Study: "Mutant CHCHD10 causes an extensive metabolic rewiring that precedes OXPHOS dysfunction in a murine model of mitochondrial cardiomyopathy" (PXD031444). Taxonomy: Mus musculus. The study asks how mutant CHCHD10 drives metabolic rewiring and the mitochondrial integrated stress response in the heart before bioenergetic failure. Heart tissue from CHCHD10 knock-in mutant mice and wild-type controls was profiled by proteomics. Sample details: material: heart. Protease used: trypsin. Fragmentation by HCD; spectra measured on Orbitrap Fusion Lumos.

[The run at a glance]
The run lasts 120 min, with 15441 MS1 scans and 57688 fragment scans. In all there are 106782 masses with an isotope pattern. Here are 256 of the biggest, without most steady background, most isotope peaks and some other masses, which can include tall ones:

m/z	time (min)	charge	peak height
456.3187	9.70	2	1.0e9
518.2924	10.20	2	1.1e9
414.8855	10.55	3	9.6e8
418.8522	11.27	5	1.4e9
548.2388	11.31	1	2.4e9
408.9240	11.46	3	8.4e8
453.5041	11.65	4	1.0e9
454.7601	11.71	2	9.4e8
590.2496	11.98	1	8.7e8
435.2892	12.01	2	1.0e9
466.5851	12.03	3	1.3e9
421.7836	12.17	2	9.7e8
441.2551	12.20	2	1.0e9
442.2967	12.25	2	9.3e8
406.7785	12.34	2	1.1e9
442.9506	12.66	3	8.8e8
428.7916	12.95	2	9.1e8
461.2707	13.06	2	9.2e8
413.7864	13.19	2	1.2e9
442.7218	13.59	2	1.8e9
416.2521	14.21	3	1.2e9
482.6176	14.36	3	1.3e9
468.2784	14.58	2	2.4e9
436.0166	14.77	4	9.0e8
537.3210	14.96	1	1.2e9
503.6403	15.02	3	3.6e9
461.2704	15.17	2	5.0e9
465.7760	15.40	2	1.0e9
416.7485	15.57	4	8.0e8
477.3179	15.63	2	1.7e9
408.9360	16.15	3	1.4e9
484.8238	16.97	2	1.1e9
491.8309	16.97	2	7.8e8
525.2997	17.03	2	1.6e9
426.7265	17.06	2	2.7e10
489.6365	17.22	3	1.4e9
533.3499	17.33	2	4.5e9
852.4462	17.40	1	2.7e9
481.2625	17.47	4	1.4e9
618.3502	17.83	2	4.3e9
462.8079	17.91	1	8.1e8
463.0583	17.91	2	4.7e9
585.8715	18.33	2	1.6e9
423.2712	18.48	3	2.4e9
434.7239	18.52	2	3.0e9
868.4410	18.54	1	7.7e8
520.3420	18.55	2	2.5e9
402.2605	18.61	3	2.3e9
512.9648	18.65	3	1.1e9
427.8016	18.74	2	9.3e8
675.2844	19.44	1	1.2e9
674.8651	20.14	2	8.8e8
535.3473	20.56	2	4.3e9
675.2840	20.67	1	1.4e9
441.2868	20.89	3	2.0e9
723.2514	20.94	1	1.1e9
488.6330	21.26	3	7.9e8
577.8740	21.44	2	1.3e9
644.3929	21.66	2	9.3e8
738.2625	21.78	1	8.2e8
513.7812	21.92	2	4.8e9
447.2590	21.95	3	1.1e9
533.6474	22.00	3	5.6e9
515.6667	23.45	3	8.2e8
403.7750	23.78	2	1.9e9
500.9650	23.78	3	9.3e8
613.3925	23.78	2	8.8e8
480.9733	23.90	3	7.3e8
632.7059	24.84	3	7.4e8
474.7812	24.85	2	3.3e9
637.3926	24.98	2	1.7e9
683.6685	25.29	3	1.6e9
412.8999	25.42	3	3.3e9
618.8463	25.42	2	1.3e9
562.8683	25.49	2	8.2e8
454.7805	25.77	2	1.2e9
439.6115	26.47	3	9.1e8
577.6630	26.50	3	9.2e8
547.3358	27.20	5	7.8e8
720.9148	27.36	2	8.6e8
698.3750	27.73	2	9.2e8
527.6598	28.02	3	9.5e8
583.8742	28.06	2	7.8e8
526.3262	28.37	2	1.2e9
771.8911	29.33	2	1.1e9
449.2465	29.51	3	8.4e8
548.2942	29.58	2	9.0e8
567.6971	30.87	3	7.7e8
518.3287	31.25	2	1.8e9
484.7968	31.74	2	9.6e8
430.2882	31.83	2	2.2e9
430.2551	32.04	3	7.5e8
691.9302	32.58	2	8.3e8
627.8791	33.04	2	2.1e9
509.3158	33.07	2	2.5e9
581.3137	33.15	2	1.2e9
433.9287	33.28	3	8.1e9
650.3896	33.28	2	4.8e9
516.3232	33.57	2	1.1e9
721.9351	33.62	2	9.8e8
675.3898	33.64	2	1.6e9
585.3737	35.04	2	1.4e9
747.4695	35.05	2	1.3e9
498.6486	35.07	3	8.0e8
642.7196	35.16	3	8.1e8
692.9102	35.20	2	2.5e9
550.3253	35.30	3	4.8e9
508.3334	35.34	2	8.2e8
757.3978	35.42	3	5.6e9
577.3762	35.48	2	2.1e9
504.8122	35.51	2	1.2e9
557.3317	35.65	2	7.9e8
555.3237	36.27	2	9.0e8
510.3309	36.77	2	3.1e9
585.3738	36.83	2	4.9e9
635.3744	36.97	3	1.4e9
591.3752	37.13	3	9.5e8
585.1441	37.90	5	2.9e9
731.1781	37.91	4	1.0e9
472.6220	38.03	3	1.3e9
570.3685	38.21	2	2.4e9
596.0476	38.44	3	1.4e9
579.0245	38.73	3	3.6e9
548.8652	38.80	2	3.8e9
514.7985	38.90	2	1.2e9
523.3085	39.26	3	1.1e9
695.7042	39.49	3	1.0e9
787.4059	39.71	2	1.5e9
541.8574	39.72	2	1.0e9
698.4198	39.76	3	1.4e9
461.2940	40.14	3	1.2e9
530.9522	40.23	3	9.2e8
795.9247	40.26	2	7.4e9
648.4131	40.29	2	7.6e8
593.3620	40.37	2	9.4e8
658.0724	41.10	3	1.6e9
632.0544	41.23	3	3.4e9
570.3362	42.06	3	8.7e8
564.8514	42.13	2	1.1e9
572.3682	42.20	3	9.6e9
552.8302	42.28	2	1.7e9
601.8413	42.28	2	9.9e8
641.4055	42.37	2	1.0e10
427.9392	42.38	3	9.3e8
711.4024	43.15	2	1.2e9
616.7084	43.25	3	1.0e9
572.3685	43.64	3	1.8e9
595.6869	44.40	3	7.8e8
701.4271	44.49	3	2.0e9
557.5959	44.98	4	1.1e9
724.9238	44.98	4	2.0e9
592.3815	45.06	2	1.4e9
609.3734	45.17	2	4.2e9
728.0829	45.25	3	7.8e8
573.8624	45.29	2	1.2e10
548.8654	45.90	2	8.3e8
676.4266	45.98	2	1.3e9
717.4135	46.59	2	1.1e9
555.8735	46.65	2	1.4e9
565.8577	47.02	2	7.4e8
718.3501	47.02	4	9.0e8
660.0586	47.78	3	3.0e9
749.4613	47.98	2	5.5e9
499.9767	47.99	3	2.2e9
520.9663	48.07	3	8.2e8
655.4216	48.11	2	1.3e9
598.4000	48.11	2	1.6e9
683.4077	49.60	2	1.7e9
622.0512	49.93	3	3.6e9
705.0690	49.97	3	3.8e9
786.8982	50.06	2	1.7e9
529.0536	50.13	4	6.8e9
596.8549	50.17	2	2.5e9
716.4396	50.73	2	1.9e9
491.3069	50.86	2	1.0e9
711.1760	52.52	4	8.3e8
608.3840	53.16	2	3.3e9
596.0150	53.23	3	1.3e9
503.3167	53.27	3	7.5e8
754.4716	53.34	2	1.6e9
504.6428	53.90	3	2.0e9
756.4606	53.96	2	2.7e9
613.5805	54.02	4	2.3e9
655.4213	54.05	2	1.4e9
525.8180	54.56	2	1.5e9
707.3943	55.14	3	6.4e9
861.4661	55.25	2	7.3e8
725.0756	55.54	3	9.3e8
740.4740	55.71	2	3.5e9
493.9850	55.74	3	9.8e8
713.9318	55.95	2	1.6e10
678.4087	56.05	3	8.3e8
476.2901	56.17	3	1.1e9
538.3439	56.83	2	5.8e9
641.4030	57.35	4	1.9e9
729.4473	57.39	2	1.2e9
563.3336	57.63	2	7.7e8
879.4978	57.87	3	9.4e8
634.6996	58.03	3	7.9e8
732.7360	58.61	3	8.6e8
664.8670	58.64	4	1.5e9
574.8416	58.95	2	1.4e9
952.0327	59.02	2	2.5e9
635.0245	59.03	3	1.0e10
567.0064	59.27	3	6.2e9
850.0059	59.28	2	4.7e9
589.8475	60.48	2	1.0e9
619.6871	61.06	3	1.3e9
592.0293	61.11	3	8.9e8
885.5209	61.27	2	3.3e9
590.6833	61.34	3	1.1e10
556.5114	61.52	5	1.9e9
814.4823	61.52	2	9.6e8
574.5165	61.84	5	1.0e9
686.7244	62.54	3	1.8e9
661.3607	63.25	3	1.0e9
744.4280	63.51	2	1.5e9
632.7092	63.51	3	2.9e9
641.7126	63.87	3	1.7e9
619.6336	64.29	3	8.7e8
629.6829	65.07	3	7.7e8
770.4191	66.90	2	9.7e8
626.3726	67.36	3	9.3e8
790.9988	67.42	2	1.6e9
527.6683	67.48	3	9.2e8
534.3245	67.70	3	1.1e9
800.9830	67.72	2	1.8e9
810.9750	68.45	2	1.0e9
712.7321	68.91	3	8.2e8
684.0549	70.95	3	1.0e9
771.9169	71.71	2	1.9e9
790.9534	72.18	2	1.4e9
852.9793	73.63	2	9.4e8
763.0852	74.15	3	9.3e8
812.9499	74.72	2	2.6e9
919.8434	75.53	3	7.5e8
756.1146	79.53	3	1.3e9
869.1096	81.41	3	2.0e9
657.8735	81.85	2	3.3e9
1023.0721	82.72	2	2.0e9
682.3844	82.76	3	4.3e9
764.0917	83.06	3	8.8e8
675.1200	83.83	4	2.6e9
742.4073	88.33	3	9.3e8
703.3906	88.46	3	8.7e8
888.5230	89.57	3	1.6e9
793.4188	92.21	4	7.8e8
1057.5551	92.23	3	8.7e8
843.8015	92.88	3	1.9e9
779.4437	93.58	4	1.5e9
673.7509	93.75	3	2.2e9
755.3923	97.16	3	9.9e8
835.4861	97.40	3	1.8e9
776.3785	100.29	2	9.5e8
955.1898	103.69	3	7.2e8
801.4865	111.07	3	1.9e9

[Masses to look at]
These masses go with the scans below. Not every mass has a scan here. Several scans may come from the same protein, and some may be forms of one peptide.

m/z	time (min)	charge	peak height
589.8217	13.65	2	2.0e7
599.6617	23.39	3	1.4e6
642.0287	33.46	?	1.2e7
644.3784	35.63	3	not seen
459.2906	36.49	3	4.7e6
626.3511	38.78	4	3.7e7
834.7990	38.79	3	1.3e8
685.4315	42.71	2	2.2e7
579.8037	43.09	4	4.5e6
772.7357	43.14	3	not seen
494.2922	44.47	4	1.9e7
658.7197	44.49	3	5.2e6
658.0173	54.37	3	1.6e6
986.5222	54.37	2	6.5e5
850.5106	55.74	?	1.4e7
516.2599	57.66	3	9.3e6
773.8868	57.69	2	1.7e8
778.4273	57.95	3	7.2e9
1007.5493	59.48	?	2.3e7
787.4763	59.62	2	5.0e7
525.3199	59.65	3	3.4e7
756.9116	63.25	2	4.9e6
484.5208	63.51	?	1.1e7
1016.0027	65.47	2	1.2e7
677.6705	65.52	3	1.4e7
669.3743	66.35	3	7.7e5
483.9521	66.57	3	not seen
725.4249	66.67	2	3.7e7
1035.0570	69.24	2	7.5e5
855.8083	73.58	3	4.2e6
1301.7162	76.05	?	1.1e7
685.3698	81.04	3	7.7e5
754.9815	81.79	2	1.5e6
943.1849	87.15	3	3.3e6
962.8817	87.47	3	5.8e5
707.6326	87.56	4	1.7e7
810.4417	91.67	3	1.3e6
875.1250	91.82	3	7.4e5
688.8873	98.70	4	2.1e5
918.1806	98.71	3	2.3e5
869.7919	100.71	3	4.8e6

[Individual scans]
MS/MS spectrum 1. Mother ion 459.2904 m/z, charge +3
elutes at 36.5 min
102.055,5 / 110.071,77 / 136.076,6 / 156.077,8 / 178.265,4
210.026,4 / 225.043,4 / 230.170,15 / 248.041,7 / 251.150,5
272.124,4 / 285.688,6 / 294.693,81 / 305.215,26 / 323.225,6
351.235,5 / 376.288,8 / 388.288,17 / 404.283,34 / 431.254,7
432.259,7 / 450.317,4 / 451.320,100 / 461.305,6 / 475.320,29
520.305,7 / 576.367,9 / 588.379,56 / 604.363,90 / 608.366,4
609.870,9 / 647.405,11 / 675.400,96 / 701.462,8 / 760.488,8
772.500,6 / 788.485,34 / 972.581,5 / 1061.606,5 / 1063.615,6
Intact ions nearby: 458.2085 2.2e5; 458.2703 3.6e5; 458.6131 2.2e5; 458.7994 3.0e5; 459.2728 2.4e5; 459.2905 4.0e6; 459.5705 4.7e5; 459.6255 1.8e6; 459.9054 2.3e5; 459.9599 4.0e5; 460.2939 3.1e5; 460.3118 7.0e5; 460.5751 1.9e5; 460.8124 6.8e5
Marked peaks:
451.320  y1
588.379  y2
294.693  y2 2+
701.462  y3
351.235  y3 2+
772.500  y4
972.581  y6
404.283  b1
475.320  b2
604.363  b3
675.400  b4
788.485  b5
376.288  a1
576.367  a3
647.405  a4
760.488  a5
251.150  int. LH
272.124  int. AEA
102.055  immonium E
110.071  immonium H
305.215  intact tag
Assignment: [+304.2071]-VAEALHK[+304.2071] (0.99)

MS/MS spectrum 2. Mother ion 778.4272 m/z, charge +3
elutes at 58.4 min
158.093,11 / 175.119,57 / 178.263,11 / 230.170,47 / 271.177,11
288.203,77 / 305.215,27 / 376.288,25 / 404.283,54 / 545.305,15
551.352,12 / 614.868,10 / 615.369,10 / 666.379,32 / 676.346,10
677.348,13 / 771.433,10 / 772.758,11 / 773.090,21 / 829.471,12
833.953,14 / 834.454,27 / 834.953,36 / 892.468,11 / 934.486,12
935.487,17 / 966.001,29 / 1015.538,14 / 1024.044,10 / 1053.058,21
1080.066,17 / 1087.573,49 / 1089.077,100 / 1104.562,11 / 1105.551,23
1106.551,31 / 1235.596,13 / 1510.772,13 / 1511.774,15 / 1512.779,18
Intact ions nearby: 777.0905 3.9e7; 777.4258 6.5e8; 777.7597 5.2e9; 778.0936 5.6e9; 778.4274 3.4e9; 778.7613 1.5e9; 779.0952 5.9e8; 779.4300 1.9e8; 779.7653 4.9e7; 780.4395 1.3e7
Marked peaks:
175.119  y1
288.203  y2
1235.596  y12
834.454  y13 2+
404.283  b1
551.352  b2
666.379  b3
158.093  y1-NH3
271.177  y2-NH3
376.288  a1
772.758  prec-NH3 3+
305.215  intact tag
773.090  prec-NH3 3+ iso1
834.953  y13 2+ iso1
Assignment: [+304.2071]-VFDK[+304.2071]DGNGFVSAAELR (0.90)

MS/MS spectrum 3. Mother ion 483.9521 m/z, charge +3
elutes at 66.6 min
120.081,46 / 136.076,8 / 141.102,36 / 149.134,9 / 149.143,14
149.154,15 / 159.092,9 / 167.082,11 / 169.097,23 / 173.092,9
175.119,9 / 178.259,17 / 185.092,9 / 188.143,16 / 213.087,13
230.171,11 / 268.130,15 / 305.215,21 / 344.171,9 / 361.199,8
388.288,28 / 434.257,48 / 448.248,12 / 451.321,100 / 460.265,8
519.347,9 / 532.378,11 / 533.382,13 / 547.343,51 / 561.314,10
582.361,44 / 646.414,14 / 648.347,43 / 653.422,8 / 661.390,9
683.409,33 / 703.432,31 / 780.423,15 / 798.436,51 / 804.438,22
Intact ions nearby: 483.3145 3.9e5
Marked peaks:
175.119  y1
361.199  y2
460.265  y3
561.314  y4
648.347  y5
804.438  y7
434.257  b1
547.343  b2
646.414  b3
703.432  b4
344.171  y2-NH3
519.347  a2
159.092  immonium W
305.215  intact tag
Assignment: [+304.2071]-EIVGVSTVWR (0.99)

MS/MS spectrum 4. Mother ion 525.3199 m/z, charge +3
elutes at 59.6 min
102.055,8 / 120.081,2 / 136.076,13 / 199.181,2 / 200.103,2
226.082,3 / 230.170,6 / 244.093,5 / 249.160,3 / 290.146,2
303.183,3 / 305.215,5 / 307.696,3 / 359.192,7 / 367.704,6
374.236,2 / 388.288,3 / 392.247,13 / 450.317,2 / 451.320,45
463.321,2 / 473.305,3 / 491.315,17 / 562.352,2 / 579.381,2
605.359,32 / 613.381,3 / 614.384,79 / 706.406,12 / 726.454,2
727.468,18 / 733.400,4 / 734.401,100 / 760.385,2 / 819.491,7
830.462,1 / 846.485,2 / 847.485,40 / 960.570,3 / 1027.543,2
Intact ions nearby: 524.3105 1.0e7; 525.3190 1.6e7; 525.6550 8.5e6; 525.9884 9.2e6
Marked peaks:
451.320  y1
614.384  y2
307.696  y2 2+
727.468  y3
392.247  b1
491.315  b2
605.359  b3
734.401  b4
847.485  b5
960.570  b6
473.305  b2-H2O
830.462  b5-NH3
463.321  a2
706.406  a4
819.491  a5
226.082  int. NE-H2O
244.093  int. NE
102.055  immonium E
136.076  immonium Y
305.215  intact tag
Assignment: [+304.2071]-SVNELIYK[+304.2071] (0.99)

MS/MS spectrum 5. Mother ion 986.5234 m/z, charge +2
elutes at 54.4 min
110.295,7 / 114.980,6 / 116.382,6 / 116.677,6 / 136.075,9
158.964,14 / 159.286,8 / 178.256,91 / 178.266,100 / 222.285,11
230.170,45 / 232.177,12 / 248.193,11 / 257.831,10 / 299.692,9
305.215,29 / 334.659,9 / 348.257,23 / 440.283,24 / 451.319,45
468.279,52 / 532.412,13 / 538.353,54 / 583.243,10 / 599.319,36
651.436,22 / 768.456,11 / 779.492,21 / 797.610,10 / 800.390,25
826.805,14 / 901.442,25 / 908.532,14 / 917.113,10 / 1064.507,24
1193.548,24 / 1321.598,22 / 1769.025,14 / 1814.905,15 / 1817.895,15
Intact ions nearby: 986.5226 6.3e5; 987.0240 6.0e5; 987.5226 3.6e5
Marked peaks:
451.319  y1
538.353  y2
651.436  y3
779.492  y4
908.532  y5
468.279  b1
599.319  b2
800.390  b4
901.442  b5
1064.507  b6
1193.548  b7
1321.598  b8
440.283  a1
136.075  immonium Y
305.215  intact tag
Assignment: [+304.2071]-YMSNTYEQLSK[+304.2071] (0.99)

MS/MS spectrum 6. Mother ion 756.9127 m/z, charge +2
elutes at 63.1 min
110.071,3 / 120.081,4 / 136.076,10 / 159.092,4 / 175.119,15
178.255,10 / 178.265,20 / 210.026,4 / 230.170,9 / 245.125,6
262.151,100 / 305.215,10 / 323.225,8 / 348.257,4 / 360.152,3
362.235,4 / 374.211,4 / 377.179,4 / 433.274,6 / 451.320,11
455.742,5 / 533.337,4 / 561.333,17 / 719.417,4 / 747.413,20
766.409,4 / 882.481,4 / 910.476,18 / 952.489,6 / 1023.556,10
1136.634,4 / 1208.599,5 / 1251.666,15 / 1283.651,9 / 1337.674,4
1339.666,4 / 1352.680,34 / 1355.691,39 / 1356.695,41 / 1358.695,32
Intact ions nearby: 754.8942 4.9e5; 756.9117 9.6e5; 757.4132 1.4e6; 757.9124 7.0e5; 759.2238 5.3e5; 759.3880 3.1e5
Marked peaks:
175.119  y1
262.151  y2
377.179  y3
766.409  y6
952.489  y7
362.235  b1
433.274  b2
561.333  b3
747.413  b4
910.476  b5
1023.556  b6
1136.634  b7
1251.666  b8
245.125  y2-NH3
360.152  y3-NH3
533.337  a3
719.417  a4
882.481  a5
136.076  immonium Y
159.092  immonium W
305.215  intact tag
Assignment: [+304.2071]-GAQWYLIDSR (0.99)

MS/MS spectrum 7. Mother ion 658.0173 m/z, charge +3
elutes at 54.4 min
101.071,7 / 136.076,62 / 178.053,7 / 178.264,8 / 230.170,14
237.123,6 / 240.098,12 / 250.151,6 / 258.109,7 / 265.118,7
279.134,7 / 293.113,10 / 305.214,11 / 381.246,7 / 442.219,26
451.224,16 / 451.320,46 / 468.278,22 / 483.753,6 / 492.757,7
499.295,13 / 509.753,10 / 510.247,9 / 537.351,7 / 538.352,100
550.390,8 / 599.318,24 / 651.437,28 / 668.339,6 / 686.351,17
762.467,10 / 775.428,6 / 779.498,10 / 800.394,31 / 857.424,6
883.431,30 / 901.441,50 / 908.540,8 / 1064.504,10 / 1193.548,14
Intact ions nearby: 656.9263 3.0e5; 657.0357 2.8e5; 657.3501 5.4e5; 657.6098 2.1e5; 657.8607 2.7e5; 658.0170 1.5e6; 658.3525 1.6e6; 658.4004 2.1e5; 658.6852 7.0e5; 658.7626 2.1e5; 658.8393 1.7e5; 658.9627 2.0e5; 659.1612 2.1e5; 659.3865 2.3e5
The same neutral mass as scan 5, at another charge and at about the same time. Shared peaks include scan 5's b5, b6, b7, y1, y2, y3, y4 and y5.
Marked peaks:
451.320  y1
538.352  y2
651.437  y3
779.498  y4
908.540  y5
468.278  b1
599.318  b2
686.351  b3
800.394  b4
901.441  b5
1064.504  b6
1193.548  b7
762.467  y4-NH3
381.246  y4-H2O 2+
668.339  b3-H2O
883.431  b5-H2O
237.123  int. TY-CO
240.098  int. EQ-H2O
258.109  int. EQ
265.118  int. TY
293.113  int. YE
101.071  immonium Q
136.076  immonium Y
305.214  intact tag
Assignment: [+304.2071]-YMSNTYEQLSK[+304.2071] (0.99)

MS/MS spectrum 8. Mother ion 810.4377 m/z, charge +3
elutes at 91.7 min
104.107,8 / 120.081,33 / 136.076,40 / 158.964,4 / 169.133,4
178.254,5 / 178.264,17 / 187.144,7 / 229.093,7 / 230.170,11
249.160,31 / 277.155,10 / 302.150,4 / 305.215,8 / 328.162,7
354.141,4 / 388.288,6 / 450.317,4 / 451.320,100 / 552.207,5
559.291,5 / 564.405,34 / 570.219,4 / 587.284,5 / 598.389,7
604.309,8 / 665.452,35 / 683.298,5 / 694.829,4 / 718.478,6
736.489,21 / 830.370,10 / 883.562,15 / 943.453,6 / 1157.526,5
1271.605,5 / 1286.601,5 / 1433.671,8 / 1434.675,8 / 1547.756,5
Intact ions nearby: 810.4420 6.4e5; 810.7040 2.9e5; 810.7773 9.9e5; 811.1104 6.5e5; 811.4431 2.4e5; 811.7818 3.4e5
Marked peaks:
451.320  y1
564.405  y2
665.452  y3
736.489  y4
883.562  y5
277.155  b2
604.309  b5
1286.601  b11
1433.671  b12
718.478  y4-H2O
587.284  b5-NH3
249.160  a2
229.093  int. NN
328.162  int. NNV
354.141  int. ESH
120.081  immonium F
136.076  immonium Y
305.215  intact tag
1434.675  b12 iso1
Assignment: YLNNVIESHTDFIFATIK[+304.2071] (0.99)

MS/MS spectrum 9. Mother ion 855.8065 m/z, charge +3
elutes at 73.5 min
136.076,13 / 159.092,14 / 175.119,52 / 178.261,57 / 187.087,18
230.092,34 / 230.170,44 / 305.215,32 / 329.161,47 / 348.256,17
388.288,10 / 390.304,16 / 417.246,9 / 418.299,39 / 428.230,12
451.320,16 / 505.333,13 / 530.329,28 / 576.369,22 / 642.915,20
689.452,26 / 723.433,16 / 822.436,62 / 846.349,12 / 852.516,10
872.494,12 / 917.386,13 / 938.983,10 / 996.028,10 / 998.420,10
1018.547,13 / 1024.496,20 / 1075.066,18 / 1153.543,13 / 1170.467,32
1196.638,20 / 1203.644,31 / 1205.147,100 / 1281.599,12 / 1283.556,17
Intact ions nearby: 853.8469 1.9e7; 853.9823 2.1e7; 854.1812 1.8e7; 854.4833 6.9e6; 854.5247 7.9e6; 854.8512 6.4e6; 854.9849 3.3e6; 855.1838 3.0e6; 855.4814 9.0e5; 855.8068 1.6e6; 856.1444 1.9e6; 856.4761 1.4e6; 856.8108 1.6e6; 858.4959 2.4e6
Marked peaks:
175.119  y1
417.246  y3
530.329  y4
822.436  y6
1024.496  y8
1153.543  y9
1281.599  y10
938.983  y12 2+
418.299  b1
505.333  b2
576.369  b3
689.452  b4
852.516  b5
642.915  b6 2+
872.494  b10 2+
1018.547  b12 2+
390.304  a1
136.076  immonium Y
305.215  intact tag
Assignment: [+304.2071]-LSALYK[+304.2071]QESDYEILER (0.99)

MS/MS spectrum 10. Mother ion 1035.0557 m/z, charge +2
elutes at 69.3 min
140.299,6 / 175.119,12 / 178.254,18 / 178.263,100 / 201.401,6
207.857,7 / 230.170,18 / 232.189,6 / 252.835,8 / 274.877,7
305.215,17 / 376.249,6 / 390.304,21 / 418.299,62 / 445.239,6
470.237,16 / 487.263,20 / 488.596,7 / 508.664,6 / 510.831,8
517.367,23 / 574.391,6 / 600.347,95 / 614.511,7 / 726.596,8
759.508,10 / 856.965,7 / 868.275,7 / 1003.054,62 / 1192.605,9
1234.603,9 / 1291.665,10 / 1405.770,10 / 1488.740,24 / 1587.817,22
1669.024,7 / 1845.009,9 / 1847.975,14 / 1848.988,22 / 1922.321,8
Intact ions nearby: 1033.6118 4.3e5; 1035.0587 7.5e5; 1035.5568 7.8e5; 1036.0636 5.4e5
Marked peaks:
175.119  y1
487.263  y4
600.347  y5
1192.605  y10
1291.665  y11
418.299  b1
517.367  b2
574.391  b3
470.237  y4-NH3
1488.740  y14-CH4SO
1587.817  y15-CH4SO
1405.770  b11-CH4SO
390.304  a1
1003.054  prec-CH4SO 2+
305.215  intact tag
Assignment: [+304.2071]-LVGGM[+15.9949]VSYLNDLPSQR (0.99)

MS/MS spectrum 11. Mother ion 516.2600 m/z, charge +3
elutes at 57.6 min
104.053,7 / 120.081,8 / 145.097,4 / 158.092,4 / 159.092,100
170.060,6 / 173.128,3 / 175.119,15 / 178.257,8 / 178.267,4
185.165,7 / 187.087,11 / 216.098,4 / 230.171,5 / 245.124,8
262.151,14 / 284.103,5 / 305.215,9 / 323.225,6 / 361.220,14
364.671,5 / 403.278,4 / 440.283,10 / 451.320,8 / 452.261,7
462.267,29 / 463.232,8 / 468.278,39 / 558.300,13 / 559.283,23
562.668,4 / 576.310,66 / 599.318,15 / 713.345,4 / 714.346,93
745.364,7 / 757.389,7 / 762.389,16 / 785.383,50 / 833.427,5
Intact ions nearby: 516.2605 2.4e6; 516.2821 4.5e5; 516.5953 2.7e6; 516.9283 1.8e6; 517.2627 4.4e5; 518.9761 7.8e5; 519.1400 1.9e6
Marked peaks:
175.119  y1
262.151  y2
361.220  y3
462.267  y4
576.310  y5
762.389  y6
833.427  y7
468.278  b1
599.318  b2
714.346  b3
785.383  b4
158.092  y1-NH3
245.124  y2-NH3
558.300  y5-H2O
559.283  y5-NH3
745.364  y6-NH3
440.283  a1
757.389  a4
216.098  int. NT
104.053  immonium M
159.092  immonium W
305.215  intact tag
Assignment: [+304.2071]-YMDAWNTVSR (0.99)

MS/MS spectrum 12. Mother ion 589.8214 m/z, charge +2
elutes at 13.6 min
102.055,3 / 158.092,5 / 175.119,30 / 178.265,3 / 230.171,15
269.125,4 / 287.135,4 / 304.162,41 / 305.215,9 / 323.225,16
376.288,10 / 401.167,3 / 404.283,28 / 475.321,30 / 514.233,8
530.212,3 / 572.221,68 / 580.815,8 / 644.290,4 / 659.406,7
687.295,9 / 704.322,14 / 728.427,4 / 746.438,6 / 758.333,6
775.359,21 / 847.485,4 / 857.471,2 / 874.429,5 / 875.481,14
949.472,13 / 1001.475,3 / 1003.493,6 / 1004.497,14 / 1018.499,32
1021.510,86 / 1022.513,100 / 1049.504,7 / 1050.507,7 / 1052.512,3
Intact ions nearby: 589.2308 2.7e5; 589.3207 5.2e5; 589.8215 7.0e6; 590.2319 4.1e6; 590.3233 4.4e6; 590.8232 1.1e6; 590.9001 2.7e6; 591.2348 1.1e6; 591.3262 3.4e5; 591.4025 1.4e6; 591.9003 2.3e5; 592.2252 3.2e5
Marked peaks:
175.119  y1
304.162  y2
704.322  y6
775.359  y7
404.283  b1
475.321  b2
659.406  b4
746.438  b5
875.481  b6
158.092  y1-NH3
287.135  y2-NH3
687.295  y6-NH3
758.333  y7-NH3
728.427  b5-H2O
857.471  b6-H2O
376.288  a1
847.485  a6
580.815  prec-H2O 2+
401.167  int. PSSE
530.212  int. PSSEE
102.055  immonium E
305.215  intact tag
Assignment: [+304.2071]-VAPSSEER (0.99)

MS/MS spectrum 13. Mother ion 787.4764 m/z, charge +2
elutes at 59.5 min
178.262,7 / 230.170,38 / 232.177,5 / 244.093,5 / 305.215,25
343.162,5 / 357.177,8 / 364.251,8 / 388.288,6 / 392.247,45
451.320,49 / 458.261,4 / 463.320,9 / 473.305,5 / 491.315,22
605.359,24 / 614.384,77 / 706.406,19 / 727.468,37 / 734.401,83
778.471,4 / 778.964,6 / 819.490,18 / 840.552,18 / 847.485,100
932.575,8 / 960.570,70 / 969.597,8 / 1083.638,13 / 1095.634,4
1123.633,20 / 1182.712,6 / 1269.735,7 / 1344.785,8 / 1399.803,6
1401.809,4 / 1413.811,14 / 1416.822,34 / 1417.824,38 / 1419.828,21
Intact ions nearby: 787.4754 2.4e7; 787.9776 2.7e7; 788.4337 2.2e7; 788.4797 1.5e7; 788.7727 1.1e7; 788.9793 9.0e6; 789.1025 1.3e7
The same neutral mass as scan 4, in a different charge state and at about the same time. Recurring here: that scan's b2, b3, b4, b5, b6, y1, y2 and y3.
Marked peaks:
451.320  y1
614.384  y2
727.468  y3
840.552  y4
969.597  y5
1083.638  y6
1182.712  y7
392.247  b1
491.315  b2
605.359  b3
734.401  b4
847.485  b5
960.570  b6
1123.633  b7
473.305  b2-H2O
364.251  a1
463.320  a2
706.406  a4
819.490  a5
932.575  a6
1095.634  a7
778.471  prec-H2O 2+
778.964  prec-NH3 2+
244.093  int. NE
343.162  int. VNE
357.177  int. NEL
305.215  intact tag
Assignment: [+304.2071]-SVNELIYK[+304.2071] (0.99)

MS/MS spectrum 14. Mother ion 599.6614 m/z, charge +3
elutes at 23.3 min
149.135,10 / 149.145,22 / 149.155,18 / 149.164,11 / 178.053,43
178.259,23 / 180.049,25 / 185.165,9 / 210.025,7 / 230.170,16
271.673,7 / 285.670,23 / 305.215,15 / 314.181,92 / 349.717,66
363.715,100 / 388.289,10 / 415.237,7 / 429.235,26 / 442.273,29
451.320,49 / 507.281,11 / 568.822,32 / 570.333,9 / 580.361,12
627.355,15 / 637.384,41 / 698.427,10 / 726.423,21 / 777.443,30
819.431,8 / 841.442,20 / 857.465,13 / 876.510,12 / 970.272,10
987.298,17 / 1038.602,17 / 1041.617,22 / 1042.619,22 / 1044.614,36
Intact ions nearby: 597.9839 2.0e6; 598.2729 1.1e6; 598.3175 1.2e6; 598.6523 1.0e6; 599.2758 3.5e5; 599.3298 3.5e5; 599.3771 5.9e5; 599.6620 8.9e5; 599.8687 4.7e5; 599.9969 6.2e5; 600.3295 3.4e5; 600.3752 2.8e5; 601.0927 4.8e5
Marked peaks: -
Assignment: no reliable match

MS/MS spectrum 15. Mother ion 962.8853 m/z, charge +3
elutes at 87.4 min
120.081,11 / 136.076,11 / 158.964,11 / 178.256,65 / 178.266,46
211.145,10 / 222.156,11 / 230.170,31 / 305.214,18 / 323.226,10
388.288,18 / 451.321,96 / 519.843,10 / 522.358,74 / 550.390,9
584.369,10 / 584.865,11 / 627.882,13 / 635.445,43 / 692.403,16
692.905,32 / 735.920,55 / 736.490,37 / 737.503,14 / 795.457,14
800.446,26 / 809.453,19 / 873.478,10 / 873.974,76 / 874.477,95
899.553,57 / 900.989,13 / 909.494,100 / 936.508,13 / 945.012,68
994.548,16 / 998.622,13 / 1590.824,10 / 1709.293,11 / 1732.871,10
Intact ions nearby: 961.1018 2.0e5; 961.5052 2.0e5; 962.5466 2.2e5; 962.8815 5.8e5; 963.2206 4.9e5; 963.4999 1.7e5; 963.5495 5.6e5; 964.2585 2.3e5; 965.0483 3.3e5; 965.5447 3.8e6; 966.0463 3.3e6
Marked peaks:
451.321  y1
522.358  y2
635.445  y3
736.490  y4
899.553  y5
998.622  y6
519.843  b4 2+
584.369  b5 2+
627.882  b6 2+
692.403  b7 2+
735.920  b8 2+
809.453  b9 2+
873.974  b10 2+
909.494  b11 2+
945.012  b12 2+
994.548  b13 2+
800.446  b9-H2O 2+
900.989  b11-NH3 2+
936.508  b12-NH3 2+
120.081  immonium F
136.076  immonium Y
305.214  intact tag
584.865  b5 2+ iso1
874.477  b10 2+ iso1
Assignment: [+304.2071]-K[+304.2071]TLSESESFEAAVYTLAK[+304.2071] (0.99)

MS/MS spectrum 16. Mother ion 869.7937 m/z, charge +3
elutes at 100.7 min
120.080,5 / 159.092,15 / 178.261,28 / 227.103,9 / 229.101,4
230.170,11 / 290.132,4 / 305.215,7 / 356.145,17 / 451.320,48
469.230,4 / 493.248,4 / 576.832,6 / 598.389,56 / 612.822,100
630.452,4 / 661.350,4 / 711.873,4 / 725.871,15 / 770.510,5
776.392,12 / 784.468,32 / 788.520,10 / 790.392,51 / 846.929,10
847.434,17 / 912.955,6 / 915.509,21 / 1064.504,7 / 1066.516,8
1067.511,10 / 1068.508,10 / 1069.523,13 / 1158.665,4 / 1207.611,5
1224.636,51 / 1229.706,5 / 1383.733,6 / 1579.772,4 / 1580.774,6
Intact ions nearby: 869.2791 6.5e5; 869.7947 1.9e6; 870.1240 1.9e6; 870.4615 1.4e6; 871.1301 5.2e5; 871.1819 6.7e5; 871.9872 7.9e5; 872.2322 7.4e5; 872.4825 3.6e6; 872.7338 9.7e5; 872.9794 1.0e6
Marked peaks:
451.320  y1
598.389  y2
784.468  y3
915.509  y4
1383.733  y8
1224.636  b8
612.822  b8 2+
661.350  b9 2+
725.871  b10 2+
1579.772  b11
790.392  b11 2+
846.929  b12 2+
776.392  y10-H2O 2+
1207.611  b8-NH3
227.103  int. PE
356.145  int. PEE
469.230  int. PEEI
120.080  immonium F
159.092  immonium W
305.215  intact tag
847.434  b12 2+ iso1
1580.774  b11 iso1
Assignment: [+304.2071]-MREFGIADPEEIMWFK[+304.2071] (0.99)

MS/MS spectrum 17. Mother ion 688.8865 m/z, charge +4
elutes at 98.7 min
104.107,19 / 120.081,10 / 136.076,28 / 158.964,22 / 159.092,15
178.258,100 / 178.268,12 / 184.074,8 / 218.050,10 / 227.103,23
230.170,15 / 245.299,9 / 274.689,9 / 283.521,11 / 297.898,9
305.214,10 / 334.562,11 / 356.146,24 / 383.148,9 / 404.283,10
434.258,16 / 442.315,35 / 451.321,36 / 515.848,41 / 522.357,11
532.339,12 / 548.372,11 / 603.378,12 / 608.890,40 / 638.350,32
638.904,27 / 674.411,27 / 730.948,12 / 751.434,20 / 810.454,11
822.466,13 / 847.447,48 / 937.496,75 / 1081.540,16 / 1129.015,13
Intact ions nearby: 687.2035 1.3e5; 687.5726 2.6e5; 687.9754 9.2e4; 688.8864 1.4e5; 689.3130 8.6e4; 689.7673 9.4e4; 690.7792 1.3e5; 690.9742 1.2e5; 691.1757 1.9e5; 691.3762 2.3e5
Marked peaks:
451.321  y1
442.315  y2 2+
515.848  y3 2+
608.890  y4 2+
674.411  y5 2+
730.948  y6 2+
434.258  b1
638.350  b3
751.434  b4
822.466  b5
937.496  b6
227.103  int. PE
356.146  int. PEE
120.081  immonium F
159.092  immonium W
305.214  intact tag
Assignment: [+304.2071]-EFGIADPEEIMWFK[+304.2071]K[+304.2071] (0.99)

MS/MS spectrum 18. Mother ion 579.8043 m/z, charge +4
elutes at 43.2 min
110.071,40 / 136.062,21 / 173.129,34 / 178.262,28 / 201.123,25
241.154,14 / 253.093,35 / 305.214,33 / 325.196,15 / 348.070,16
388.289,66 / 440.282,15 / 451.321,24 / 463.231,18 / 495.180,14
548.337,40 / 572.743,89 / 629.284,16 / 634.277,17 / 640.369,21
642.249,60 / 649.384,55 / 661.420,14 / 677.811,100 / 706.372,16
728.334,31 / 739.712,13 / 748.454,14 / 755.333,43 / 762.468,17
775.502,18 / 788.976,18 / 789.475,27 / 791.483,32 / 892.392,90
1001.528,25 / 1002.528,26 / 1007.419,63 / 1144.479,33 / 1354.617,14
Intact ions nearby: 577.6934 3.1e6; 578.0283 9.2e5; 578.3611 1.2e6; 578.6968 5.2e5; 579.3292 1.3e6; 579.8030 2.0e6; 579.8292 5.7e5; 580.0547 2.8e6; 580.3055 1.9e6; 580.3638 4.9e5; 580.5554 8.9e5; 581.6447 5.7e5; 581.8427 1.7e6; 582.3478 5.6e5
Marked peaks:
495.180  y3
642.249  y4
755.333  y5
892.392  y6
1007.419  y7
1144.479  y8
572.743  y8 2+
629.284  y9 2+
1354.617  y10
677.811  y10 2+
728.334  y11 2+
739.712  y15 3+
201.123  b2
748.454  b4
173.129  a2
253.093  int. HD
463.231  int. PIHD
548.337  int. DK[+304.2071]
649.384  int. TDK[+304.2071]
661.420  int. DK[+304.2071]L
762.468  int. TDK[+304.2071]L
110.071  immonium H
305.214  intact tag
Assignment: VTDK[+304.2071]LTPIHDHIFC[+57.0215]C[+57.0215]R (0.99)

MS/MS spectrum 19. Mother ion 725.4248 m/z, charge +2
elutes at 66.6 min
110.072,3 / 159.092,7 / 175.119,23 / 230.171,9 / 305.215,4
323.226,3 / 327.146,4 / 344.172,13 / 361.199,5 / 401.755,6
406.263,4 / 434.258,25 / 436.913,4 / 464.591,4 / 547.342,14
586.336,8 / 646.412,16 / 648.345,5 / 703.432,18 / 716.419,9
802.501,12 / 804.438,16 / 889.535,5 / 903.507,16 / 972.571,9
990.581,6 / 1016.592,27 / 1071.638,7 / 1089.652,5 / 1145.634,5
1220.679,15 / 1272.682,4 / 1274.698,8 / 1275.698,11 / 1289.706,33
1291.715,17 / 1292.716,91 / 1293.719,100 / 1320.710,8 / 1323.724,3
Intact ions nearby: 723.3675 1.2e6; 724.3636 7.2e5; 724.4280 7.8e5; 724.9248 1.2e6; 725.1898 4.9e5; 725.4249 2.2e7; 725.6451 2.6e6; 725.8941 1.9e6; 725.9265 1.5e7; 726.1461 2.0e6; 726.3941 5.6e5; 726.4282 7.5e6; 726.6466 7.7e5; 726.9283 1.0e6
Same neutral mass as scan 3, in a different charge state and at about the same time. Shared peaks include that scan's b1, b2, b3, b4, y1, y2, y5 and y7.
Marked peaks:
175.119  y1
361.199  y2
648.345  y5
804.438  y7
903.507  y8
1016.592  y9
434.258  b1
547.342  b2
646.412  b3
703.432  b4
802.501  b5
889.535  b6
990.581  b7
1089.652  b8
344.172  y2-NH3
972.571  b7-H2O
1071.638  b8-H2O
406.263  a1
716.419  prec-H2O 2+
159.092  immonium W
305.215  intact tag
Assignment: [+304.2071]-EIVGVSTVWR (0.99)

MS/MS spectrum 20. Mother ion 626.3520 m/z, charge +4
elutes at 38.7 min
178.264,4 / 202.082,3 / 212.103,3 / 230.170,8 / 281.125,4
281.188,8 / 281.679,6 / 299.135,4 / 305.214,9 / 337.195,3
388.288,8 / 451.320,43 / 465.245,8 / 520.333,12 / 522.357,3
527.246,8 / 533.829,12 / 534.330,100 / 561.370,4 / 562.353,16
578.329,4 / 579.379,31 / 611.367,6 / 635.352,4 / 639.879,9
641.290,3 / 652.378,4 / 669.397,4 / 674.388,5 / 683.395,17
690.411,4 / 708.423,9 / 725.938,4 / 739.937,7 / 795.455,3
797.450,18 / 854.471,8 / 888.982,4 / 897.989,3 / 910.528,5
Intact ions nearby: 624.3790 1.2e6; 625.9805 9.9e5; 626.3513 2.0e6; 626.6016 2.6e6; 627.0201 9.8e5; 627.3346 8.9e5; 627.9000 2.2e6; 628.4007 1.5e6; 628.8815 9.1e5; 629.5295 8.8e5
Marked peaks:
451.320  y1
579.379  y2
708.423  y3
795.455  y4
465.245  b1
578.329  b2
635.352  b3
534.330  b4 2+
611.367  b6 2+
639.879  b7 2+
683.395  b8 2+
739.937  b9 2+
797.450  b10 2+
854.471  b11 2+
897.989  b12 2+
561.370  y2-H2O
562.353  y2-NH3
281.679  y2-NH3 2+
690.411  y3-H2O
674.388  b8-H2O 2+
888.982  b12-H2O 2+
202.082  int. NS
212.103  int. PGG
299.135  int. PGGS
527.246  int. PGGSLD
305.214  intact tag
Assignment: [+304.2071]-C[+57.0215]IGK[+304.2071]PGGSLDNSEQK[+304.2071] (0.99)

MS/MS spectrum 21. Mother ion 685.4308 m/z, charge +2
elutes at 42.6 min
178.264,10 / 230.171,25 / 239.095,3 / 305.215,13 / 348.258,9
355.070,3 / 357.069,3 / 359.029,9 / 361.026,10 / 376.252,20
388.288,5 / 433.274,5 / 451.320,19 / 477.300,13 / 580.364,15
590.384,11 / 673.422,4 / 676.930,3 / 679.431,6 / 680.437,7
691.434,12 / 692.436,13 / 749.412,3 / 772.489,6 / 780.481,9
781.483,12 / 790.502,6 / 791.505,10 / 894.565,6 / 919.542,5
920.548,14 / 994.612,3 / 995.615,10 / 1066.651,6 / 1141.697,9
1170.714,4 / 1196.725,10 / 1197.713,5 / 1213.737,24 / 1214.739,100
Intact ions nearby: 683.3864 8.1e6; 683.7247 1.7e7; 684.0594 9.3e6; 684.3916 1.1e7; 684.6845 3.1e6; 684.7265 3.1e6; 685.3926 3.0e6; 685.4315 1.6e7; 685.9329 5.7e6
Marked peaks:
451.320  y1
580.364  y2
679.431  y3
780.481  y4
994.612  y6
376.252  b1
477.300  b2
590.384  b3
691.434  b4
790.502  b5
919.542  b6
673.422  b4-H2O
772.489  b5-H2O
348.258  a1
305.215  intact tag
Assignment: [+304.2071]-ATLTVEK[+304.2071] (0.99)

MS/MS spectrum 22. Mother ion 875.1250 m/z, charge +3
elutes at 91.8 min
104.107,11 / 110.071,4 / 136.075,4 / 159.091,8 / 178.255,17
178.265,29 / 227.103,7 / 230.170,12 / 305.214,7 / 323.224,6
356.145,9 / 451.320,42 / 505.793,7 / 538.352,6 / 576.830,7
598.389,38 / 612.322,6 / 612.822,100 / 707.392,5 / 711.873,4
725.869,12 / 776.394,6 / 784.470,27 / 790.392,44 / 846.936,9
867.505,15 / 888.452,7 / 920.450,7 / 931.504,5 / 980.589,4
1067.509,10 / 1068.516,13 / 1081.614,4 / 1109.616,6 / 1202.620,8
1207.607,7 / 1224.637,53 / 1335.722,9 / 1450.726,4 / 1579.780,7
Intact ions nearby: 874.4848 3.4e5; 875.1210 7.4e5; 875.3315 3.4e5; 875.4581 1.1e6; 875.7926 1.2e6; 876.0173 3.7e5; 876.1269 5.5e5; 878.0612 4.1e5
Relative to scan 16, the neutral mass is about 15.99 Da heavier. Recurring here: scan 16's b8 2+, b10 2+, b11, b11 2+, b12 2+, y1, y2 and y3. Moved by the same mass: that scan's y4 to 931.504.
Marked peaks:
451.320  y1
598.389  y2
784.470  y3
931.504  y4
1109.616  b7
1224.637  b8
612.822  b8 2+
1450.726  b10
725.869  b10 2+
1579.780  b11
790.392  b11 2+
846.936  b12 2+
920.450  b13 2+
867.505  y4-CH4SO
980.589  y5-CH4SO
1335.722  y8-CH4SO
1207.607  b8-NH3
1081.614  a7
227.103  int. PE
356.145  int. PEE
159.091  immonium W
305.214  intact tag
Assignment: [+304.2071]-MREFGIADPEEIM[+15.9949]WFK[+304.2071] (0.99)

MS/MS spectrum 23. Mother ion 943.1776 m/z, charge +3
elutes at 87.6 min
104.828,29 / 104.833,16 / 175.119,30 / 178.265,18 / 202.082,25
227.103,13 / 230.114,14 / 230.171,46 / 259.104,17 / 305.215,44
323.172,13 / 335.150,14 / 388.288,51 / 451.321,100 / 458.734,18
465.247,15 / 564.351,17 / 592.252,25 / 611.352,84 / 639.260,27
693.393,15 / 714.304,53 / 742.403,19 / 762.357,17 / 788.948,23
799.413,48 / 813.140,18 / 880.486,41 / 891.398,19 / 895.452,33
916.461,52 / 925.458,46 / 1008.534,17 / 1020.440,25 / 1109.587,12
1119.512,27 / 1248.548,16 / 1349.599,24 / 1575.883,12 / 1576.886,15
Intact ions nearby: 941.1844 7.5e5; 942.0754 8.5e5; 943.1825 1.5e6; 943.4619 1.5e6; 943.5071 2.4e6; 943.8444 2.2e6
Marked peaks:
175.119  y1
916.461  y8
458.734  y8 2+
880.486  b6
305.215  intact tag
Assignment: [+304.2071]-AAATFNPELITHILDGSPENTRR (0.60)

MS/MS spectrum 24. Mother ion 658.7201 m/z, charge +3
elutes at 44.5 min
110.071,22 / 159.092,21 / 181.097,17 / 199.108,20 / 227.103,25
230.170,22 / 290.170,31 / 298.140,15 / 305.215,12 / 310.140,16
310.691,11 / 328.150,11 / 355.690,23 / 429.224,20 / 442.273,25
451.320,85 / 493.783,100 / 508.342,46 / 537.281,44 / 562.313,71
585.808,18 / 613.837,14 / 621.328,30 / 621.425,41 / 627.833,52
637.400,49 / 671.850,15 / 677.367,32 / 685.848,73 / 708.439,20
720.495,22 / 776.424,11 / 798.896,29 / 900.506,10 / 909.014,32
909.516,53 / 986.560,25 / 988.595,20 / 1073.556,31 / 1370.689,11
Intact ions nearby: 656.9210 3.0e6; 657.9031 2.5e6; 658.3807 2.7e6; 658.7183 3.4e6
Marked peaks:
451.320  y1
508.342  y2
621.425  y3
720.495  y4
988.595  y6
986.560  b6
493.783  b6 2+
562.313  b7 2+
627.833  b8 2+
677.367  b9 2+
199.108  int. EP-CO
227.103  int. EP
298.140  int. AEP
110.071  immonium H
305.215  intact tag
Assignment: [+304.2071]-LRAEPDHMVLGK[+304.2071] (0.99)
Apparently also in the isolation window: [+304.2071]-RGEEPAEPAEPEPTEAWK[+304.2071], 4+, precursor 658.59. Ions: y2 637.400, y3 708.439, b4 776.424, b7 1073.556, b10 1370.689

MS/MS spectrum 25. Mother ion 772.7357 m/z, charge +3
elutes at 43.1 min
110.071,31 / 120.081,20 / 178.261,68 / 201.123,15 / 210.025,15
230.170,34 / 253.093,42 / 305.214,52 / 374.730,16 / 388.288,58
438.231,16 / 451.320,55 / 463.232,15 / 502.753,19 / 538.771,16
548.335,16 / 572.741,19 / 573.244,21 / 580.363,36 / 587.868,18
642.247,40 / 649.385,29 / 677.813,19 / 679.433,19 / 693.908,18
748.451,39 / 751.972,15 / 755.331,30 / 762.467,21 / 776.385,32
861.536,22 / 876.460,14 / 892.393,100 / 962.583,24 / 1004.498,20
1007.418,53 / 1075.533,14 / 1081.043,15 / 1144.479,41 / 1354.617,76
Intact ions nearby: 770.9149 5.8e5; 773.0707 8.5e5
Same neutral mass as scan 18, in a different charge state and at about the same time. Shared peaks include that scan's y4, y5, y6, y7, y8, y8 2+, y10 and y10 2+.
Marked peaks:
642.247  y4
755.331  y5
892.393  y6
1007.418  y7
1144.479  y8
572.741  y8 2+
1354.617  y10
677.813  y10 2+
201.123  b2
748.451  b4
374.730  b4 2+
861.536  b5
962.583  b6
253.093  int. HD
463.232  int. PIHD
548.335  int. DK[+304.2071]
649.385  int. TDK[+304.2071]
762.467  int. TDK[+304.2071]L
110.071  immonium H
120.081  immonium F
305.214  intact tag
573.244  y8 2+ iso1
Assignment: VTDK[+304.2071]LTPIHDHIFC[+57.0215]C[+57.0215]R (0.99)

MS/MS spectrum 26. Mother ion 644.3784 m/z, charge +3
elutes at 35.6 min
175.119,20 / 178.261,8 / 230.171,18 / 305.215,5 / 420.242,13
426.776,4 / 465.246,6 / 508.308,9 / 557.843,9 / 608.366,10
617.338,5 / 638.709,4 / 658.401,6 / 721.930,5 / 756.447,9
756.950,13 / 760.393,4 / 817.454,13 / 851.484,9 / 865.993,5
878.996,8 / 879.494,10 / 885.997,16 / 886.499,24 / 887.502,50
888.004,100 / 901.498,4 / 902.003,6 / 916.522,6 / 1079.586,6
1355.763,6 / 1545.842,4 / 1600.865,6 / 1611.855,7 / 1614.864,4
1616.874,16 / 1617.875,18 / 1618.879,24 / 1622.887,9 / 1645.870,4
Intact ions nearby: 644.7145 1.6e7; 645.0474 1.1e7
Marked peaks:
175.119  y1
617.338  y5
817.454  y7
916.522  y8
1079.586  y9
756.447  y10 2+
420.242  b1
426.776  b2 2+
508.308  b3 2+
557.843  b4 2+
608.366  b5 2+
721.930  b7 2+
638.709  prec-NH3 3+
305.215  intact tag
756.950  y10 2+ iso1
Assignment: [+304.2071]-DK[+304.2071]YVTVQNTVR (0.99)

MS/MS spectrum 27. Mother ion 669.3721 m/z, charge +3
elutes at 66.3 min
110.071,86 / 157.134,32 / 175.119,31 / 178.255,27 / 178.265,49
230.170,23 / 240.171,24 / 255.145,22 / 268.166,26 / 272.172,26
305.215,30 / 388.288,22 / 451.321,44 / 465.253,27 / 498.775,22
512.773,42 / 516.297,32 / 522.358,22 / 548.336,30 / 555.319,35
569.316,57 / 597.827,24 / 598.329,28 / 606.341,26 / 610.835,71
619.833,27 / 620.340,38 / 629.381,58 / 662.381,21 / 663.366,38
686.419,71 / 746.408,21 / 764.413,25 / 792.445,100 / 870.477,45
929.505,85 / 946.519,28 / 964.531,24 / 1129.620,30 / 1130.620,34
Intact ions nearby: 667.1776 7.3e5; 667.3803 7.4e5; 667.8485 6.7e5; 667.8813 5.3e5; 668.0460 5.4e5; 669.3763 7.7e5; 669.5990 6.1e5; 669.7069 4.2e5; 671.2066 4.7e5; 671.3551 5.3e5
Marked peaks:
175.119  y1
272.172  y2
516.297  y4
629.381  y5
792.445  y6
929.505  y7
465.253  y7 2+
1129.620  y9
548.336  b2
663.366  b3
764.413  b4
964.531  b6
255.145  y2-NH3
746.408  b4-H2O
946.519  b6-H2O
110.071  immonium H
305.215  intact tag
1130.620  y9 iso1
Assignment: DK[+304.2071]DTLSIHYLMLPR (0.99)

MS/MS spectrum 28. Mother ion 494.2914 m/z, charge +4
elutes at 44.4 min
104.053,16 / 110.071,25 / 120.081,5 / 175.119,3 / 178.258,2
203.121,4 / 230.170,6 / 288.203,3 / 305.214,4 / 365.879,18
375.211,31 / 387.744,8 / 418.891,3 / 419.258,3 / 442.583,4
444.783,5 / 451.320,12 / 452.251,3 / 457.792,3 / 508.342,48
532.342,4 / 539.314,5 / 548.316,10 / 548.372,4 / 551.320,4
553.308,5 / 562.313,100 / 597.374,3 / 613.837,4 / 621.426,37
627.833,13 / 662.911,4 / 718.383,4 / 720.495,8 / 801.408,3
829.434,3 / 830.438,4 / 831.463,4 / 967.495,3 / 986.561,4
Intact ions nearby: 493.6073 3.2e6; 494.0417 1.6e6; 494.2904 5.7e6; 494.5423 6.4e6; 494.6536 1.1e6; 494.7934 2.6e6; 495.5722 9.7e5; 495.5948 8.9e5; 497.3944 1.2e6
The same neutral mass as scan 24, at another charge and at about the same time. Recurring here: that scan's b6, b7 2+, b8 2+, y1, y2, y3 and y4.
Marked peaks:
451.320  y1
508.342  y2
621.426  y3
720.495  y4
387.744  b4 2+
986.561  b6
562.313  b7 2+
375.211  b7 3+
627.833  b8 2+
418.891  b8 3+
553.308  b7-H2O 2+
104.053  immonium M
110.071  immonium H
305.214  intact tag
Assignment: [+304.2071]-LRAEPDHMVLGK[+304.2071] (0.99)

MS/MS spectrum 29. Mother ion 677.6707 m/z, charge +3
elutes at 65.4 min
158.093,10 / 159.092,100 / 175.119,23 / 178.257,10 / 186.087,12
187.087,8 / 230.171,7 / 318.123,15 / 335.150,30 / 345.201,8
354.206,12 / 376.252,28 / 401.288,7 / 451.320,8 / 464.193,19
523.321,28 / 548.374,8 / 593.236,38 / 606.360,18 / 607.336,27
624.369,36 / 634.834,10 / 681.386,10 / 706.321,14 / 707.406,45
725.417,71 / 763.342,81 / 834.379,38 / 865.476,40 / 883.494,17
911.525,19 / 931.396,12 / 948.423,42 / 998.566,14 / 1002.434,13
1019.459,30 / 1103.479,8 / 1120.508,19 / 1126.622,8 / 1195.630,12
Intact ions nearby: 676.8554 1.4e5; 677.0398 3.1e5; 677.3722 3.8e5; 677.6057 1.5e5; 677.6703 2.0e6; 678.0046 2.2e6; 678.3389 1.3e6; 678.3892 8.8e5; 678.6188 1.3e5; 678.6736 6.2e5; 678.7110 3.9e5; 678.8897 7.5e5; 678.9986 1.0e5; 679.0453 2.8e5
Marked peaks:
175.119  y1
335.150  y2
464.193  y3
593.236  y4
706.321  y5
763.342  y6
834.379  y7
948.423  y8
1019.459  y9
1120.508  y10
376.252  b1
523.321  b2
624.369  b3
725.417  b4
158.093  y1-NH3
318.123  y2-NH3
931.396  y8-NH3
1002.434  y9-NH3
1103.479  y10-NH3
606.360  b3-H2O
707.406  b4-H2O
186.087  int. AN
159.092  immonium W
Assignment: [+304.2071]-AFTTWTANAGIEEC[+57.0215]R (0.99)

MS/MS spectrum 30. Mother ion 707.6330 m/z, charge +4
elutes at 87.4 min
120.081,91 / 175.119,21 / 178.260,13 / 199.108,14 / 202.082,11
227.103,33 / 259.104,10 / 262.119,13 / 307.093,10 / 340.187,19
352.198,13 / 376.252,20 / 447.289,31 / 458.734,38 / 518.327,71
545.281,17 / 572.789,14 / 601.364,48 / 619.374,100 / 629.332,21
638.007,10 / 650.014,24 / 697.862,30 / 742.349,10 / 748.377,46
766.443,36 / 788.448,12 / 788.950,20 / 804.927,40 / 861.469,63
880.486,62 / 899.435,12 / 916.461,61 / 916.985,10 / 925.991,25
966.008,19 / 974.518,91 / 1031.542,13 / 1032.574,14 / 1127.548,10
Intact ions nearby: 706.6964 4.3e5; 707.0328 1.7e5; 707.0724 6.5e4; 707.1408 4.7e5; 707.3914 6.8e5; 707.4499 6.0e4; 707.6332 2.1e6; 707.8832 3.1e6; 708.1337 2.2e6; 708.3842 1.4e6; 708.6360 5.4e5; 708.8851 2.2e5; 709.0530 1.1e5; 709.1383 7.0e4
Marked peaks:
175.119  y1
916.461  y8
458.734  y8 2+
572.789  y10 2+
629.332  y11 2+
697.862  y12 2+
804.927  y14 2+
861.469  y15 2+
925.991  y16 2+
974.518  y17 2+
650.014  y17 3+
1031.542  y18 2+
376.252  b1
447.289  b2
518.327  b3
619.374  b4
766.443  b5
880.486  b6
899.435  y8-NH3
1127.548  y10-NH3
916.985  y16-H2O 2+
966.008  y17-NH3 2+
601.364  b4-H2O
199.108  int. PE-CO
227.103  int. PE
262.119  int. FN
340.187  int. PEL
352.198  int. ITH
120.081  immonium F
Assignment: [+304.2071]-AAATFNPELITHILDGSPENTRR (0.99)

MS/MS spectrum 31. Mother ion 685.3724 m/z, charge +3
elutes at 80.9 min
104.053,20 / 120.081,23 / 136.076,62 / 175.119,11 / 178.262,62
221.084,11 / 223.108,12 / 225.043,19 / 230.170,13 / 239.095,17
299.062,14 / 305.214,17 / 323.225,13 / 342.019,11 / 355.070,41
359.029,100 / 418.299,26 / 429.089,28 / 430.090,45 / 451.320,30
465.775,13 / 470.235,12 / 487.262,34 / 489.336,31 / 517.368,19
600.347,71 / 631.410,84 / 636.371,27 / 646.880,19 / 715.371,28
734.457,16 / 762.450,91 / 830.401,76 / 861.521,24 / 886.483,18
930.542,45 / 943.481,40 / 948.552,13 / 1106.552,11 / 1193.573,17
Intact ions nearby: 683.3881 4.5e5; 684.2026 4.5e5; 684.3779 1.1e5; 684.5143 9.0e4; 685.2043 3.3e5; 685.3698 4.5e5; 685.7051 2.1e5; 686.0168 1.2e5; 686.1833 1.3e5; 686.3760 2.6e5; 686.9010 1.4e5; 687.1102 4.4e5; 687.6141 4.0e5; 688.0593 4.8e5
Against scan 10, this peptide measures about 15.00 Da lighter. The peaks in common include that scan's b1, b2, y1, y4 and y5.
Marked peaks:
175.119  y1
487.262  y4
600.347  y5
715.371  y6
830.401  y7
943.481  y8
1106.552  y9
1193.573  y10
418.299  b1
517.368  b2
631.410  b4
762.450  b5
861.521  b6
948.552  b7
470.235  y4-NH3
930.542  b7-H2O
734.457  a5
104.053  immonium M
136.076  immonium Y
305.214  intact tag
Assignment: [+304.2071]-LVGGMVSYLN[+0.9840]DLPSQR (0.99)

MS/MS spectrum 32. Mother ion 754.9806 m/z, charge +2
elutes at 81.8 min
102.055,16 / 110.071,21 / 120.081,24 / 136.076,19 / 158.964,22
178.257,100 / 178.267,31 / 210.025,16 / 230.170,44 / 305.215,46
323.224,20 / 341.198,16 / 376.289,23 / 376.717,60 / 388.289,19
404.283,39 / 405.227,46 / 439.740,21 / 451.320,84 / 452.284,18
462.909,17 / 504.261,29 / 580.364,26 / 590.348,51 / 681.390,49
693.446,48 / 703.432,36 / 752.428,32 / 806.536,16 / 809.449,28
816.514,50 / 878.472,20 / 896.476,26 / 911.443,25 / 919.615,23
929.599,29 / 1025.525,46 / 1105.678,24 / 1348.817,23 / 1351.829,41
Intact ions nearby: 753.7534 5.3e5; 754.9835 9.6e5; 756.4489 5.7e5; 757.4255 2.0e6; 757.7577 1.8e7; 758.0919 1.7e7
Marked peaks:
451.320  y1
580.364  y2
693.446  y3
806.536  y4
919.615  y5
1105.678  y7
404.283  b1
590.348  b3
703.432  b4
816.514  b5
929.599  b6
376.289  a1
102.055  immonium E
305.215  intact tag
Assignment: [+304.2071]-VADLILEK[+304.2071] (0.99)

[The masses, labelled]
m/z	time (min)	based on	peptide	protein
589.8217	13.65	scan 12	[+304.2071]-VAPSSEER	Acot9 (or a close relative)
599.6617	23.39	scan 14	unknown	-
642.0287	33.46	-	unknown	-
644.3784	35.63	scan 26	[+304.2071]-DK[+304.2071]YVTVQNTVR	Acot9 (or a close relative)
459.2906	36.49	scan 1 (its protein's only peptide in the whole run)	[+304.2071]-VAEALHK[+304.2071]	P33monox (rests on one peptide)
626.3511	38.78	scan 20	[+304.2071]-C[+57.0215]IGK[+304.2071]PGGSLDNSEQK[+304.2071]	Timm13
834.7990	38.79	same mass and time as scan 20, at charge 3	[+304.2071]-C[+57.0215]IGK[+304.2071]PGGSLDNSEQK[+304.2071]	Timm13
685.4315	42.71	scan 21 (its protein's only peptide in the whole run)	[+304.2071]-ATLTVEK[+304.2071]	a variant or close relative of Ig-like domain-containing protein (Q9DCD9) (rests on one peptide)
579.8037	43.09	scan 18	VTDK[+304.2071]LTPIHDHIFC[+57.0215]C[+57.0215]R	Psmb6
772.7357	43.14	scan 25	VTDK[+304.2071]LTPIHDHIFC[+57.0215]C[+57.0215]R	Psmb6
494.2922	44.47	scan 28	[+304.2071]-LRAEPDHMVLGK[+304.2071]	Iars1
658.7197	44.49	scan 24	[+304.2071]-LRAEPDHMVLGK[+304.2071]	Iars1
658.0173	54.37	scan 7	[+304.2071]-YMSNTYEQLSK[+304.2071]	Usp4
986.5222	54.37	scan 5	[+304.2071]-YMSNTYEQLSK[+304.2071]	Usp4
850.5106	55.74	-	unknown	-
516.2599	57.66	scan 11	[+304.2071]-YMDAWNTVSR	Timm13
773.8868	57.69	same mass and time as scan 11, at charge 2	[+304.2071]-YMDAWNTVSR	Timm13
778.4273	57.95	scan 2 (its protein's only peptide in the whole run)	[+304.2071]-VFDK[+304.2071]DGNGFVSAAELR	Calml3 (rests on one peptide)
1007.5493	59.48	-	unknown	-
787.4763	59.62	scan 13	[+304.2071]-SVNELIYK[+304.2071]	Rpl7
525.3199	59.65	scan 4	[+304.2071]-SVNELIYK[+304.2071]	Rpl7
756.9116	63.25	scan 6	[+304.2071]-GAQWYLIDSR	Usp4
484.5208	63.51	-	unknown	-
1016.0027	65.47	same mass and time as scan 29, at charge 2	[+304.2071]-AFTTWTANAGIEEC[+57.0215]R	Acox1
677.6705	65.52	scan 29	[+304.2071]-AFTTWTANAGIEEC[+57.0215]R	Acox1
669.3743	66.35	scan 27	DK[+304.2071]DTLSIHYLMLPR	Iars1
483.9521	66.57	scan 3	[+304.2071]-EIVGVSTVWR	Acot9
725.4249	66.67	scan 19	[+304.2071]-EIVGVSTVWR	Acot9
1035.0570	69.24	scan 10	[+304.2071]-LVGGM[+15.9949]VSYLNDLPSQR	Acox1
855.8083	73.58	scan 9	[+304.2071]-LSALYK[+304.2071]QESDYEILER	Iars1
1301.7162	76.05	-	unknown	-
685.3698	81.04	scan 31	[+304.2071]-LVGGMVSYLN[+0.9840]DLPSQR	Acox1
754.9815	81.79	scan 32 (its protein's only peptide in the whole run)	[+304.2071]-VADLILEK[+304.2071]	Vps50 (rests on one peptide)
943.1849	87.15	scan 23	[+304.2071]-AAATFNPELITHILDGSPENTRR (uncertain)	Acox1, if the peptide is right
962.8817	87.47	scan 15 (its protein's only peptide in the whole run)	[+304.2071]-K[+304.2071]TLSESESFEAAVYTLAK[+304.2071]	Naaa (rests on one peptide)
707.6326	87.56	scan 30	[+304.2071]-AAATFNPELITHILDGSPENTRR	Acox1
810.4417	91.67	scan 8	YLNNVIESHTDFIFATIK[+304.2071]	Iars1
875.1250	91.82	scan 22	[+304.2071]-MREFGIADPEEIM[+15.9949]WFK[+304.2071]	Acox1
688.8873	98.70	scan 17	[+304.2071]-EFGIADPEEIMWFK[+304.2071]K[+304.2071]	Acox1
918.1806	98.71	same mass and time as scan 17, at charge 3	[+304.2071]-EFGIADPEEIMWFK[+304.2071]K[+304.2071]	Acox1
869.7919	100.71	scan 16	[+304.2071]-MREFGIADPEEIMWFK[+304.2071]	Acox1

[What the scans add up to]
- Scans 3, 12, 19 and 26: 3 peptides of Acyl-coenzyme A thioesterase 9, mitochondrial (Acot9, Q9R0X4). These scans cover residues 45-54, 101-111 and 251-258 of its 439 residues. 2 of the peptides could also come from a close relative.
- Scans 5, 6 and 7: 2 peptides of Ubiquitin carboxyl-terminal hydrolase 4 (Usp4, P35123). These scans cover residues 31-40 and 187-197 of its 962 residues.
- Scans 8, 9, 24, 27 and 28: 4 peptides of Isoleucine--tRNA ligase, cytoplasmic (Iars1, Q8BU30). These scans cover residues 263-278, 795-808, 892-903 and 1021-1038 of its 1262 residues.
- Scans 10, 16, 17, 22, 29, 30 and 31: 5 peptides of Peroxisomal acyl-coenzyme A oxidase 1 (Acox1, Q9R0H0). These scans cover residues 10-32, 74-90, 379-393 and 447-462 of its 661 residues. Scan 23 may belong here too.
- Scans 11 and 20: 2 peptides of Mitochondrial import inner membrane translocase subunit Tim13 (Timm13, P62075). These scans cover residues 50-64 and 73-82 of its 95 residues.